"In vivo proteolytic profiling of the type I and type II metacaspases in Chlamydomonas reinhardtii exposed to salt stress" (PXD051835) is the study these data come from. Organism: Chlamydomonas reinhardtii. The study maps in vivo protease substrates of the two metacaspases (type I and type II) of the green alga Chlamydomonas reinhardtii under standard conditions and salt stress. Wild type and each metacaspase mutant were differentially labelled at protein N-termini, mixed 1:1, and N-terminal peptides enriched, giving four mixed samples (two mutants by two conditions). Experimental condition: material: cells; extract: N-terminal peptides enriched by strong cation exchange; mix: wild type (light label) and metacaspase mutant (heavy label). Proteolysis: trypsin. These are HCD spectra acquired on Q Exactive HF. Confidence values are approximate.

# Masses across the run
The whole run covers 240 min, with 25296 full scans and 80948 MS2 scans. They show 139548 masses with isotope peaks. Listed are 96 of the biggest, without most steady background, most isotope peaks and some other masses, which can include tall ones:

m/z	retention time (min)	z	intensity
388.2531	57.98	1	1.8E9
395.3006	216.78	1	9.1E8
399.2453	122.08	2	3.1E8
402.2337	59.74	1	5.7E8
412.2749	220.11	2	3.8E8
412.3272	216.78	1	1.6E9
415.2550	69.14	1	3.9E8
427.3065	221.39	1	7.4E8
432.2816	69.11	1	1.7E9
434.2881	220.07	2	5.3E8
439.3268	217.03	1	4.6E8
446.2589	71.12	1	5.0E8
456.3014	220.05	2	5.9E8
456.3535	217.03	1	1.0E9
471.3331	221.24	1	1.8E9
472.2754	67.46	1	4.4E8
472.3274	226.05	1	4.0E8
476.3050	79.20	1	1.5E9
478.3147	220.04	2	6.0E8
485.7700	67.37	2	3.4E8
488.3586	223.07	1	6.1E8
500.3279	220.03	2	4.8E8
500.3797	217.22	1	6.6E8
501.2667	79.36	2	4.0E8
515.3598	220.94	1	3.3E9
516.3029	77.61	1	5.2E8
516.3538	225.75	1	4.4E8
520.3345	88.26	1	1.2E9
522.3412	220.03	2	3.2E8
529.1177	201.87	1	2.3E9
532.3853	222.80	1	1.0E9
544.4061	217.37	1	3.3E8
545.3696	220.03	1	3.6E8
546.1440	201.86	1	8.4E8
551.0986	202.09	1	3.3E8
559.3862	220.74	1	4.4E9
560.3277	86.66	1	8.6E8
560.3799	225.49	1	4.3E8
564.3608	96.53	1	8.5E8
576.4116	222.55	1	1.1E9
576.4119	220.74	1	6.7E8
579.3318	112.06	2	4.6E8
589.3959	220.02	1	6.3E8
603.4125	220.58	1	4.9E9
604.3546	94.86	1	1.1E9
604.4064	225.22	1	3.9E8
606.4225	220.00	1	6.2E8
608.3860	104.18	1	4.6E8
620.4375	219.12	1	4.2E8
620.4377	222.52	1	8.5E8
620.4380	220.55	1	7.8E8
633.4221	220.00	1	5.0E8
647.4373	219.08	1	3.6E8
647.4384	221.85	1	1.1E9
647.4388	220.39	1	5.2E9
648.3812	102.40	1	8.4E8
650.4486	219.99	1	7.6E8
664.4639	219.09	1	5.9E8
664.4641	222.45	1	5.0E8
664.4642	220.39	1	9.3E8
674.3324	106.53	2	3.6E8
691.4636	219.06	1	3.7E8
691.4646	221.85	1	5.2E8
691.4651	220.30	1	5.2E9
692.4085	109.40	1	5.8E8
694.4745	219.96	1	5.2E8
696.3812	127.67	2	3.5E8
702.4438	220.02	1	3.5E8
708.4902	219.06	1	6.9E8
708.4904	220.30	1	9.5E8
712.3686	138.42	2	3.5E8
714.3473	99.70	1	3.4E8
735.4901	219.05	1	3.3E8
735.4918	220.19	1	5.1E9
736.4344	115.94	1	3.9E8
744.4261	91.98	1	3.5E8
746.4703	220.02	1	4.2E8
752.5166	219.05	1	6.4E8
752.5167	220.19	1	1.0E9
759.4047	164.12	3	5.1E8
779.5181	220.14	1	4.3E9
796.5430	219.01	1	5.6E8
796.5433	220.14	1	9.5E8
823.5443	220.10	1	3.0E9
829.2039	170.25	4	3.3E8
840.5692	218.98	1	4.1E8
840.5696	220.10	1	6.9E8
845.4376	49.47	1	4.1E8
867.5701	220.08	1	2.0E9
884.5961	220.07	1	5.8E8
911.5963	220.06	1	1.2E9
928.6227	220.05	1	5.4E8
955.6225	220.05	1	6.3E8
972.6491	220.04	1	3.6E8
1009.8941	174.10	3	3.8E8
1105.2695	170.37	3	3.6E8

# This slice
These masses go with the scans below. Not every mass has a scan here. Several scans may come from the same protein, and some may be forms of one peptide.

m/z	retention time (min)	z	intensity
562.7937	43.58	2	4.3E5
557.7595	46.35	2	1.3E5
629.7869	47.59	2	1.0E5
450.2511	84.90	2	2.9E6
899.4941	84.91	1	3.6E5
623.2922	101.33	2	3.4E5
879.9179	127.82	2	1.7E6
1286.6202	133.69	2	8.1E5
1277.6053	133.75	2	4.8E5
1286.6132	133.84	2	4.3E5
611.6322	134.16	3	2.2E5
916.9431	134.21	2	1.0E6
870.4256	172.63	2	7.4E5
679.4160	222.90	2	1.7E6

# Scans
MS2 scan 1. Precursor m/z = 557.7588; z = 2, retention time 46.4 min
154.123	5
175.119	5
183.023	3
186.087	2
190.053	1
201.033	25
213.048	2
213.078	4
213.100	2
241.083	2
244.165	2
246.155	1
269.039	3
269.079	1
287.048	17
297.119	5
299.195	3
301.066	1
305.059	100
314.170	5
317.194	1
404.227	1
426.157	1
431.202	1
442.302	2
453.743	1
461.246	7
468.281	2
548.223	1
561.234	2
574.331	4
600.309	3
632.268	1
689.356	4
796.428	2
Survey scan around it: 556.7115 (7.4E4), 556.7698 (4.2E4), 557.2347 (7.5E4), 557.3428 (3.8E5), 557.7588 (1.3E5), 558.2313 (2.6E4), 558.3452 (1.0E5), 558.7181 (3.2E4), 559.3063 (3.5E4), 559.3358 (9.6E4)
Proposed peptides: {"(pyro)-QGQEDLGSAAR": "90%"}
Fragment ions: 175.119 (y(1)); 246.155 (y(2)); 317.194 (y(3)); 404.227 (y(4)); 461.246 (y(5)); 574.331 (y(6)); 689.356 (y(7)); 297.119 (b(3)); 426.157 (b(4))

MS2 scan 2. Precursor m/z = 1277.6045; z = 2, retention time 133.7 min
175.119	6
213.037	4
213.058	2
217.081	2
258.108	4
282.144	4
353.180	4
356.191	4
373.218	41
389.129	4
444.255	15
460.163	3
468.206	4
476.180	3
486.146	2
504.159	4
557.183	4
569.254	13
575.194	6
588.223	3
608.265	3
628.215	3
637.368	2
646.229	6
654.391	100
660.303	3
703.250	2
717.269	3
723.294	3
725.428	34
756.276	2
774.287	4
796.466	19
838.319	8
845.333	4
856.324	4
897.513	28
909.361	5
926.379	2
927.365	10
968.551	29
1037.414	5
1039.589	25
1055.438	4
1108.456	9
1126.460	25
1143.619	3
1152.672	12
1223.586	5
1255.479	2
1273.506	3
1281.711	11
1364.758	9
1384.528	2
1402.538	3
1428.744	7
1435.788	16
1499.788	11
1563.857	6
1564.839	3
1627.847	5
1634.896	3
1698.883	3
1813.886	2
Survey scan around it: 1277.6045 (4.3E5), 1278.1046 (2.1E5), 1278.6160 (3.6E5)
Proposed peptides: {"(pyro)-QVAADTGDDAQAM(ox)ELAATAAPLAPTR": "99%"}
Fragment ions: 175.119 (y(1)); 373.218 (y(3)); 444.255 (y(4)); 654.391 (y(6)); 725.428 (y(7)); 796.466 (y(8)); 897.513 (y(9)); 968.551 (y(10)); 1039.589 (y(11)); 1152.672 (y(12)); 1281.711 (y(13)); 1428.744 (y(14)); 1499.788 (y(15)); 1627.847 (y(16)); 1698.883 (y(17)); 282.144 (b(3)); 353.180 (b(4)); 468.206 (b(5)); 569.254 (b(6)); 856.324 (b(9)); 927.365 (b(10)); 1126.460 (b(12)); 1273.506 (b(13)); 1402.538 (b(14)); 356.191 (y(3)-NH3); 637.368 (y(6)-NH3); 1364.758 (y(14)-CH4SO); 1435.788 (y(15)-CH4SO); 608.265 (b(7)-H2O); 723.294 (b(8)-H2O); 838.319 (b(9)-H2O); 909.361 (b(10)-H2O); 1037.414 (b(11)-H2O); 1108.456 (b(12)-H2O); 1255.479 (b(13)-H2O); 1384.528 (b(14)-H2O); 217.081 (int(DT)); 258.108 (int(AAD)); 389.129 (int(DTGD)); 476.180 (int(QAM(ox)E))

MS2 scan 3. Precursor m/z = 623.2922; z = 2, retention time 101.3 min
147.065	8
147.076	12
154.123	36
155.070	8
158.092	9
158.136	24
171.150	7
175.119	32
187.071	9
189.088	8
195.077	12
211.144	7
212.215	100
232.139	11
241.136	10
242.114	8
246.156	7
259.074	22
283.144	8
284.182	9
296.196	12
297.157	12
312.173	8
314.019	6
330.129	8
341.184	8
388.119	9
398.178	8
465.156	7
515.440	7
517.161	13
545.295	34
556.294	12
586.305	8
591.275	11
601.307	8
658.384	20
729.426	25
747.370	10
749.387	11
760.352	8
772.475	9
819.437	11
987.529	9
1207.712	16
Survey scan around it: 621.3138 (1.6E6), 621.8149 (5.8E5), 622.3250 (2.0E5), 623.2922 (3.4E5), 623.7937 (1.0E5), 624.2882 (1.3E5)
Proposed peptides: {"(pyro)-QM(ox)EEALGELAR": "95%"}
Fragment ions: 175.119 (y(1)); 246.156 (y(2)); 658.384 (y(6)); 729.426 (y(7)); 259.074 (b(2)); 388.119 (b(3)); 517.161 (b(4)); 158.092 (y(1)-NH3); 195.077 (b(2)-CH4SO); 330.129 (int(EEA))

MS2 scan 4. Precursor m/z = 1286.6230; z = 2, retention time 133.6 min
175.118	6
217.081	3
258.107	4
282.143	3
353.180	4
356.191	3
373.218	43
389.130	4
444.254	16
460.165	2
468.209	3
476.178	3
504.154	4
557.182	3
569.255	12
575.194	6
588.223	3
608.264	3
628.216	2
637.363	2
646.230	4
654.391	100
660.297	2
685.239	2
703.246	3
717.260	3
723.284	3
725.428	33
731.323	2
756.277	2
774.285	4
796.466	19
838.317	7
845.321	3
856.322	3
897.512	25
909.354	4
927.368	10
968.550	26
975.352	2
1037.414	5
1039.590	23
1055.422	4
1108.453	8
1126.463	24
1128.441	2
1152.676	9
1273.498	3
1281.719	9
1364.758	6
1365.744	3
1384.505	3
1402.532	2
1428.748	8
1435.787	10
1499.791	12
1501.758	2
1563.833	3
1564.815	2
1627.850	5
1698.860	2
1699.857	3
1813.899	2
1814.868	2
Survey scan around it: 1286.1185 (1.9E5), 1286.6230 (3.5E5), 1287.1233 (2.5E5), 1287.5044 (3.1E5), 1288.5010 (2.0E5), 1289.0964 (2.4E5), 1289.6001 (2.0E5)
Proposed peptides: {"QVAADTGDDAQAM(ox)ELAATAAPLAPTR as its M+1 isotope": "80%", "Q(deam)VAADTGDDAQAM(ox)ELAATAAPLAPTR": "20%"}
Fragment ions, assuming the first: 175.118 (y(1)); 373.218 (y(3)); 444.254 (y(4)); 654.391 (y(6)); 725.428 (y(7)); 796.466 (y(8)); 897.512 (y(9)); 968.550 (y(10)); 1039.590 (y(11)); 1152.676 (y(12)); 1281.719 (y(13)); 1428.748 (y(14)); 1499.791 (y(15)); 1627.850 (y(16)); 1698.860 (y(17)); 1813.899 (y(18)); 356.191 (y(3)-NH3); 637.363 (y(6)-NH3); 1364.758 (y(14)-CH4SO); 1435.787 (y(15)-CH4SO); 282.143 (b(3)-NH3); 353.180 (b(4)-NH3); 468.209 (b(5)-NH3); 569.255 (b(6)-NH3); 856.322 (b(9)-NH3); 927.368 (b(10)-NH3); 1055.422 (b(11)-NH3); 1126.463 (b(12)-NH3); 1273.498 (b(13)-NH3); 1402.532 (b(14)-NH3); 217.081 (int(DT)); 258.107 (int(AAD)); 389.130 (int(DTGD)); 476.178 (int(QAM(ox)E)); 1699.857 (y(17) M+1)

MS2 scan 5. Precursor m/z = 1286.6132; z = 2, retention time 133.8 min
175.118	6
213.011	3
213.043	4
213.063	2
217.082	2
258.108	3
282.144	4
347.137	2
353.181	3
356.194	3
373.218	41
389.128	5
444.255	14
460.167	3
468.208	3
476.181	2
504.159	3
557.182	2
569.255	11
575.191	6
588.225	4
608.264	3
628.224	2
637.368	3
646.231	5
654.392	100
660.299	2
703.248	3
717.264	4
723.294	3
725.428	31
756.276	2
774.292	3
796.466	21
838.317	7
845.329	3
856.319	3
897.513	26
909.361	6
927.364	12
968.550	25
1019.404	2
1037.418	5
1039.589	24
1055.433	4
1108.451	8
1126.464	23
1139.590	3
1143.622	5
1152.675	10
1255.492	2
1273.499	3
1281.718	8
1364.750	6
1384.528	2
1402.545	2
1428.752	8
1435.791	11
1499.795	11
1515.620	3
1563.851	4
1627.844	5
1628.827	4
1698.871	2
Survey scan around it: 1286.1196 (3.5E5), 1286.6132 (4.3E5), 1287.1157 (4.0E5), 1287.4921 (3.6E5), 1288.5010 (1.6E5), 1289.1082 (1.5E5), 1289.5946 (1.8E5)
Compared with scan 2, the neutral mass is about 18.02 Da heavier. Recurring here: that scan's y(10), y(11), y(12), y(13), y(14), y(15), y(16) and y(17).
Proposed peptides: {"Q(deam)VAADTGDDAQAM(ox)ELAATAAPLAPTR": "80%", "QVAADTGDDAQAM(ox)ELAATAAPLAPTR as its M+1 isotope": "20%"}
Fragment ions, assuming the first: 175.118 (y(1)); 373.218 (y(3)); 444.255 (y(4)); 654.392 (y(6)); 725.428 (y(7)); 796.466 (y(8)); 897.513 (y(9)); 968.550 (y(10)); 1039.589 (y(11)); 1152.675 (y(12)); 1281.718 (y(13)); 1428.752 (y(14)); 1499.795 (y(15)); 1627.844 (y(16)); 1698.871 (y(17)); 356.194 (y(3)-NH3); 637.368 (y(6)-NH3); 1364.750 (y(14)-CH4SO); 1435.791 (y(15)-CH4SO); 1563.851 (y(16)-CH4SO); 282.144 (b(3)-H2O); 353.181 (b(4)-H2O); 468.208 (b(5)-H2O); 569.255 (b(6)-H2O); 927.364 (b(10)-H2O); 1055.433 (b(11)-H2O); 1126.464 (b(12)-H2O); 1273.499 (b(13)-H2O); 1402.545 (b(14)-H2O); 1515.620 (b(15)-H2O); 217.082 (int(DT)); 258.108 (int(AAD)); 347.137 (int(QAM(ox))); 389.128 (int(DTGD)); 476.181 (int(QAM(ox)E))

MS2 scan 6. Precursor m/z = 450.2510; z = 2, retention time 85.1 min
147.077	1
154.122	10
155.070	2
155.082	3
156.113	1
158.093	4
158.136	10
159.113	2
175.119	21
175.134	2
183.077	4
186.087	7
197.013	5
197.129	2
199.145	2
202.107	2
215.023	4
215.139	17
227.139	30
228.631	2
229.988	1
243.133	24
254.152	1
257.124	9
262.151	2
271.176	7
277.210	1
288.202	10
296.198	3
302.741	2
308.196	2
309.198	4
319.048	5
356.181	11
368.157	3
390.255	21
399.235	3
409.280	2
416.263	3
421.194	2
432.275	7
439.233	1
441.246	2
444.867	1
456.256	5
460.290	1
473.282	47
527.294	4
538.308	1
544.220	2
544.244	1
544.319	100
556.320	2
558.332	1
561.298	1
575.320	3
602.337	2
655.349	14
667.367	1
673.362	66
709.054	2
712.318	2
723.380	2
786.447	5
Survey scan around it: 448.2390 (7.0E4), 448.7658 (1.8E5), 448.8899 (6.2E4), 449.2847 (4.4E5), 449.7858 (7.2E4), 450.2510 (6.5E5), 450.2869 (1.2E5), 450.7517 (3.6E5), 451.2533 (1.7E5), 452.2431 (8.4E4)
Proposed peptides: {"(ac)-ALEAGQLR": "99%"}
Fragment ions: 175.119 (y(1)); 288.202 (y(2)); 416.263 (y(3)); 473.282 (y(4)); 544.319 (y(5)); 673.362 (y(6)); 786.447 (y(7)); 227.139 (b(2)); 356.181 (b(3)); 158.093 (y(1)-NH3); 271.176 (y(2)-NH3); 399.235 (y(3)-NH3); 456.256 (y(4)-NH3); 228.631 (y(4)-NH3²⁺); 527.294 (y(5)-NH3); 655.349 (y(6)-H2O); 199.145 (a(2)); 441.246 (prec-H2O²⁺); 186.087 (int(GQ)); 215.139 (int(LE-CO)); 243.133 (int(LE)); 257.124 (int(AGQ))

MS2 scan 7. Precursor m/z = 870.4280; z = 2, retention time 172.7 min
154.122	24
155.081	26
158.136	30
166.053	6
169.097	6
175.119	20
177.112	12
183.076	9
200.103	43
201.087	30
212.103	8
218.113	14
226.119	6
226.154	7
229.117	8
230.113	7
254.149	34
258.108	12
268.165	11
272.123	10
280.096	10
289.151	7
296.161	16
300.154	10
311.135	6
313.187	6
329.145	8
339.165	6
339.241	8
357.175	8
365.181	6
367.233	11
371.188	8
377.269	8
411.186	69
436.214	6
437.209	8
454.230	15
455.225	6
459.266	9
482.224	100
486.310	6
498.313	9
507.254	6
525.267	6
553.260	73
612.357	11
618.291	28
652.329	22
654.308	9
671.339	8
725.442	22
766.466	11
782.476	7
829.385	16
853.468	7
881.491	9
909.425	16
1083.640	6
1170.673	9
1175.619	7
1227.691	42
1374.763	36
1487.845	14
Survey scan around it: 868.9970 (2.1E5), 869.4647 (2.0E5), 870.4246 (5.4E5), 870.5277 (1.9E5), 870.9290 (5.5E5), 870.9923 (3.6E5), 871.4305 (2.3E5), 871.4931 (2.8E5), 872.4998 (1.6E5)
Proposed peptides: {"(pyro)-QAIDAAVQELTQAEAQA": "99%"}
Fragment ions: 218.113 (y(2)); 289.151 (y(3)); 183.076 (b(2)); 296.161 (b(3)); 411.186 (b(4)); 482.224 (b(5)); 553.260 (b(6)); 652.329 (b(7)); 909.425 (b(9)); 200.103 (y(2)-H2O); 201.087 (y(2)-NH3); 272.123 (y(3)-NH3); 155.081 (a(2)); 268.165 (a(3)); 454.230 (a(5)); 525.267 (a(6)); 258.108 (int(DAA)); 300.154 (int(AID)); 311.135 (int(QAE-H2O)); 329.145 (int(QAE)); 339.165 (int(VQE-H2O)); 357.175 (int(VQE))

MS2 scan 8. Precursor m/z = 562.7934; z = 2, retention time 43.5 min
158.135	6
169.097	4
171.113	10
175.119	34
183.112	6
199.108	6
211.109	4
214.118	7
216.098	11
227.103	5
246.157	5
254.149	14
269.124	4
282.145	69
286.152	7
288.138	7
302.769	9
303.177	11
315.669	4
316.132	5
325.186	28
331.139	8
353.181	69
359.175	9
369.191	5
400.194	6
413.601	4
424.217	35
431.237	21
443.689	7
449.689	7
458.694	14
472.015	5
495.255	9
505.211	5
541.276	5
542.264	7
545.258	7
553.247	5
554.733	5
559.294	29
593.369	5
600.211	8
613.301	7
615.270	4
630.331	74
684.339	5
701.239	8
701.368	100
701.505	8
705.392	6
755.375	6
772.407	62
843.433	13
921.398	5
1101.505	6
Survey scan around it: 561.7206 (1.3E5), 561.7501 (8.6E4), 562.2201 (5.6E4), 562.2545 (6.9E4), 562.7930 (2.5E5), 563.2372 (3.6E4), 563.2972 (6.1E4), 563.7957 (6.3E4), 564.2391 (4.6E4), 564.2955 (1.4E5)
Proposed peptides: {"(pyro)-QVAAAAAQQQR": "99%"}
Fragment ions: 175.119 (y(1)); 303.177 (y(2)); 431.237 (y(3)); 559.294 (y(4)); 630.331 (y(5)); 315.669 (y(5)²⁺); 701.368 (y(6)); 772.407 (y(7)); 211.109 (b(2)); 282.145 (b(3)); 353.181 (b(4)); 424.217 (b(5)); 495.255 (b(6)); 286.152 (y(2)-NH3); 542.264 (y(4)-NH3); 613.301 (y(5)-NH3); 684.339 (y(6)-NH3); 755.375 (y(7)-NH3); 183.112 (a(2)); 254.149 (a(3)); 325.186 (a(4)); 171.113 (int(VA)); 214.118 (int(AAA))

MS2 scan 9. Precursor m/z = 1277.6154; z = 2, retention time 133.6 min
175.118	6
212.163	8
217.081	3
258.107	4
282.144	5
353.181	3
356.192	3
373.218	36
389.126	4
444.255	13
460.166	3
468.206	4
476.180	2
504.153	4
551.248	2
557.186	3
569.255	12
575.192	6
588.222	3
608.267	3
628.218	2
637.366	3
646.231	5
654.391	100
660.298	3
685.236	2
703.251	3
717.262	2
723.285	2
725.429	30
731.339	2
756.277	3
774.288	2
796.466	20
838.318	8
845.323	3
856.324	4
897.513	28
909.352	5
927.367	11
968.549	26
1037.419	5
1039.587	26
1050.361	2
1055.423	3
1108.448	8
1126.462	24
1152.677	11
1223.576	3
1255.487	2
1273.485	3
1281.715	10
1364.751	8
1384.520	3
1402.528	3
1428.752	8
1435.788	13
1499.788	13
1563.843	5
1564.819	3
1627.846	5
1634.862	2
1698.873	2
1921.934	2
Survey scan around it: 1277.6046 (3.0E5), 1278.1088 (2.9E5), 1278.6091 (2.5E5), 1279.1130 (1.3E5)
Same precursor as scan 2 and at about the same time. Shared peaks include scan 2's y(10), y(11), y(12), y(13), y(14), y(15), y(16) and y(17).
Proposed peptides: {"(pyro)-QVAADTGDDAQAM(ox)ELAATAAPLAPTR": "99%"}
Fragment ions: 175.118 (y(1)); 373.218 (y(3)); 444.255 (y(4)); 654.391 (y(6)); 725.429 (y(7)); 796.466 (y(8)); 897.513 (y(9)); 968.549 (y(10)); 1039.587 (y(11)); 1152.677 (y(12)); 1281.715 (y(13)); 1428.752 (y(14)); 1499.788 (y(15)); 1627.846 (y(16)); 1698.873 (y(17)); 282.144 (b(3)); 353.181 (b(4)); 468.206 (b(5)); 569.255 (b(6)); 856.324 (b(9)); 927.367 (b(10)); 1055.423 (b(11)); 1126.462 (b(12)); 1273.485 (b(13)); 1402.528 (b(14)); 356.192 (y(3)-NH3); 637.366 (y(6)-NH3); 1364.751 (y(14)-CH4SO); 1435.788 (y(15)-CH4SO); 1563.843 (y(16)-CH4SO); 551.248 (b(6)-H2O); 608.267 (b(7)-H2O); 723.285 (b(8)-H2O); 838.318 (b(9)-H2O); 909.352 (b(10)-H2O); 1037.419 (b(11)-H2O); 1108.448 (b(12)-H2O); 1255.487 (b(13)-H2O); 1384.520 (b(14)-H2O); 217.081 (int(DT)); 258.107 (int(AAD)); 389.126 (int(DTGD)); 476.180 (int(QAM(ox)E))

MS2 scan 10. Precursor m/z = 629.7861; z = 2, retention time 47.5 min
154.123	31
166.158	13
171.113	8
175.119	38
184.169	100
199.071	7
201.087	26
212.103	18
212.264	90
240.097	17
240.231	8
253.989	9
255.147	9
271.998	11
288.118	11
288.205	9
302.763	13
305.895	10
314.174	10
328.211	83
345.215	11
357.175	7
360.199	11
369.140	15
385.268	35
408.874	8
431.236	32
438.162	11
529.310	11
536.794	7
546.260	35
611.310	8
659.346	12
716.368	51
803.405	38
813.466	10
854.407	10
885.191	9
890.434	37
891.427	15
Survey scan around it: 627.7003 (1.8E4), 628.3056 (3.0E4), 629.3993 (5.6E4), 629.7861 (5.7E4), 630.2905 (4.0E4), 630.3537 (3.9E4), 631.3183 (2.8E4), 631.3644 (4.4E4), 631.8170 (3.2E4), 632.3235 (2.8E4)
Proposed peptides: {"(pyro)-QGAESSGLDAGGAR": "99%"}
Fragment ions: 175.119 (y(1)); 360.199 (y(4)); 431.236 (y(5)); 546.260 (y(6)); 659.346 (y(7)); 716.368 (y(8)); 803.405 (y(9)); 890.434 (y(10)); 240.097 (b(3)); 369.140 (b(4)); 438.162 (b(5)-H2O); 212.103 (a(3)); 288.118 (int(AES)); 357.175 (int(GLDA))

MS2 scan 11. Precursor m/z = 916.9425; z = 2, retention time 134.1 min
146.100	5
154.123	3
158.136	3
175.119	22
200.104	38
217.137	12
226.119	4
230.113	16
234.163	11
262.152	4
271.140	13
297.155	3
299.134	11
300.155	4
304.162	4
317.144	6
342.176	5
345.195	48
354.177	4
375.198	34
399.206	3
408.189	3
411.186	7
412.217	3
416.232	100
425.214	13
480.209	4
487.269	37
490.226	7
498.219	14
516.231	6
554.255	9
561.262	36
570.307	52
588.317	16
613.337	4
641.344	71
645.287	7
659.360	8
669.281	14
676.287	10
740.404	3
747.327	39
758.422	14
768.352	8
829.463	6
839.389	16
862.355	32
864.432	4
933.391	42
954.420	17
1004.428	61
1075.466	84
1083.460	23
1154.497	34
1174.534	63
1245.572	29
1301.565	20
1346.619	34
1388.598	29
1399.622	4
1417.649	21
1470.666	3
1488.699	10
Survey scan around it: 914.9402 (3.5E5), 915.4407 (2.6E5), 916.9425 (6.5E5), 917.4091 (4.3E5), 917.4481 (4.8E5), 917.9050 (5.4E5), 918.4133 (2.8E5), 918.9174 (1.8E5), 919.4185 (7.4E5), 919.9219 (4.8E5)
Proposed peptides: {"AAAQAATAVAAADADADAER as its M+3 isotope": "98%"}
Fragment ions: 175.119 (y(1)); 304.162 (y(2)); 375.198 (y(3)); 490.226 (y(4)); 561.262 (y(5)); 676.287 (y(6)); 747.327 (y(7)); 862.355 (y(8)); 933.391 (y(9)); 1004.428 (y(10)); 1075.466 (y(11)); 1174.534 (y(12)); 1245.572 (y(13)); 1346.619 (y(14)); 1417.649 (y(15)); 1488.699 (y(16)); 342.176 (b(4)); 200.104 (int(AQ)); 271.140 (int(AAQ))

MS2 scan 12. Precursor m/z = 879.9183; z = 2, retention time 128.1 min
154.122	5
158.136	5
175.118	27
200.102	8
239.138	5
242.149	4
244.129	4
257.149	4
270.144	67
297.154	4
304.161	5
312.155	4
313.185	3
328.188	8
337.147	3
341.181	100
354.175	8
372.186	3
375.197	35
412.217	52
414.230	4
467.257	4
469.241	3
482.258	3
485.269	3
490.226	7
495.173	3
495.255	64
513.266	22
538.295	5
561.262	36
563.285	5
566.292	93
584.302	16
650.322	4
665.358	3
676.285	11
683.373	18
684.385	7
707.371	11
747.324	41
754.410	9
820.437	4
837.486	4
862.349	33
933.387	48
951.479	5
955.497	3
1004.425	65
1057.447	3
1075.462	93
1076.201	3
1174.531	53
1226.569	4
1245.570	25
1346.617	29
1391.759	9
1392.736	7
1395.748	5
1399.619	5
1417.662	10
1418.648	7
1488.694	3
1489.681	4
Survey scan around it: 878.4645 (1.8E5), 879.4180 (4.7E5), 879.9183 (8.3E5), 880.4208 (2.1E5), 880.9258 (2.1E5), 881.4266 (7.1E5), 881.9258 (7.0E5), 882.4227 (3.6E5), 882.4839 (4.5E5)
Proposed peptides: {"AAQAATAVAAADADADAER": "99%"}
Fragment ions: 175.118 (y(1)); 304.161 (y(2)); 375.197 (y(3)); 490.226 (y(4)); 561.262 (y(5)); 676.285 (y(6)); 747.324 (y(7)); 862.349 (y(8)); 933.387 (y(9)); 1004.425 (y(10)); 1075.462 (y(11)); 1174.531 (y(12)); 1245.570 (y(13)); 1346.617 (y(14)); 1417.662 (y(15)); 1488.694 (y(16)); 1057.447 (y(11)-H2O); 200.102 (int(AQ)); 242.149 (int(AVA)); 244.129 (int(AAT)); 313.185 (int(AVAA)); 372.186 (int(QAAT))

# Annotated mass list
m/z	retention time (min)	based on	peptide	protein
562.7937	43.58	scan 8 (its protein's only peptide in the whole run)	(pyro)-QVAAAAAQQQR	Protein kinase domain-containing protein (A0A2K3D4S2) (rests on one peptide)
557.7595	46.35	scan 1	(pyro)-QGQEDLGSAAR	Tbc2 translation factor, chloroplastic (A0A2K3D2Z7)
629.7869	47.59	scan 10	(pyro)-QGAESSGLDAGGAR	Tbc2 translation factor, chloroplastic (A0A2K3D2Z7)
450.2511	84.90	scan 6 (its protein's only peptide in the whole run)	(ac)-ALEAGQLR	Myb-like domain-containing protein (A0A2K3DFM4) (rests on one peptide)
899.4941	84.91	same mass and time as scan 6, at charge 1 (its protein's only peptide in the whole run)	(ac)-ALEAGQLR	Myb-like domain-containing protein (A0A2K3DFM4) (rests on one peptide)
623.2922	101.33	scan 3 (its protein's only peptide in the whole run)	(pyro)-QM(ox)EEALGELAR	AAA+ ATPase domain-containing protein (A0A2K3CQN4) (rests on one peptide)
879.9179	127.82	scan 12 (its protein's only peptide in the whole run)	AAQAATAVAAADADADAER	Uncharacterized protein (A0A2K3DSL8) (rests on one peptide)
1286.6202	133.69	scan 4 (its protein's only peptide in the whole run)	QVAADTGDDAQAM(ox)ELAATAAPLAPTR as its M+1 isotope (uncertain)	SAP domain-containing protein (A0A0M5MUP5) (rests on one peptide)
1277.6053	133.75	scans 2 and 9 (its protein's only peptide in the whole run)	(pyro)-QVAADTGDDAQAM(ox)ELAATAAPLAPTR	SAP domain-containing protein (A0A0M5MUP5) (rests on one peptide)
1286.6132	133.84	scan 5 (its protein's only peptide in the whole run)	Q(deam)VAADTGDDAQAM(ox)ELAATAAPLAPTR (modification uncertain)	SAP domain-containing protein (A0A0M5MUP5) (rests on one peptide)
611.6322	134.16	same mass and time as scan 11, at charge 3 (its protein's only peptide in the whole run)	AAAQAATAVAAADADADAER as its M+3 isotope	Uncharacterized protein (A0A2K3DSL8) (rests on one peptide)
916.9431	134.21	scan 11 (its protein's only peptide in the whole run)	AAAQAATAVAAADADADAER as its M+3 isotope	Uncharacterized protein (A0A2K3DSL8) (rests on one peptide)
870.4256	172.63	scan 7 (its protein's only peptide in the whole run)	(pyro)-QAIDAAVQELTQAEAQA	Large ribosomal subunit protein uL4m (A0A2K3D422) (rests on one peptide)
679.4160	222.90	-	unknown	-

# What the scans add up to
- Scans 1 and 10: 2 peptides of Tbc2 translation factor, chloroplastic (CHLRE_12g505150v5, A0A2K3D2Z7). These scans cover residues 210-220 and 352-365 of its 1454 residues.
- Scans 11 and 12: 2 peptides of Uncharacterized protein (CHLRE_05g234641v5, A0A2K3DSL8). These scans cover residues 152-171 of its 250 residues.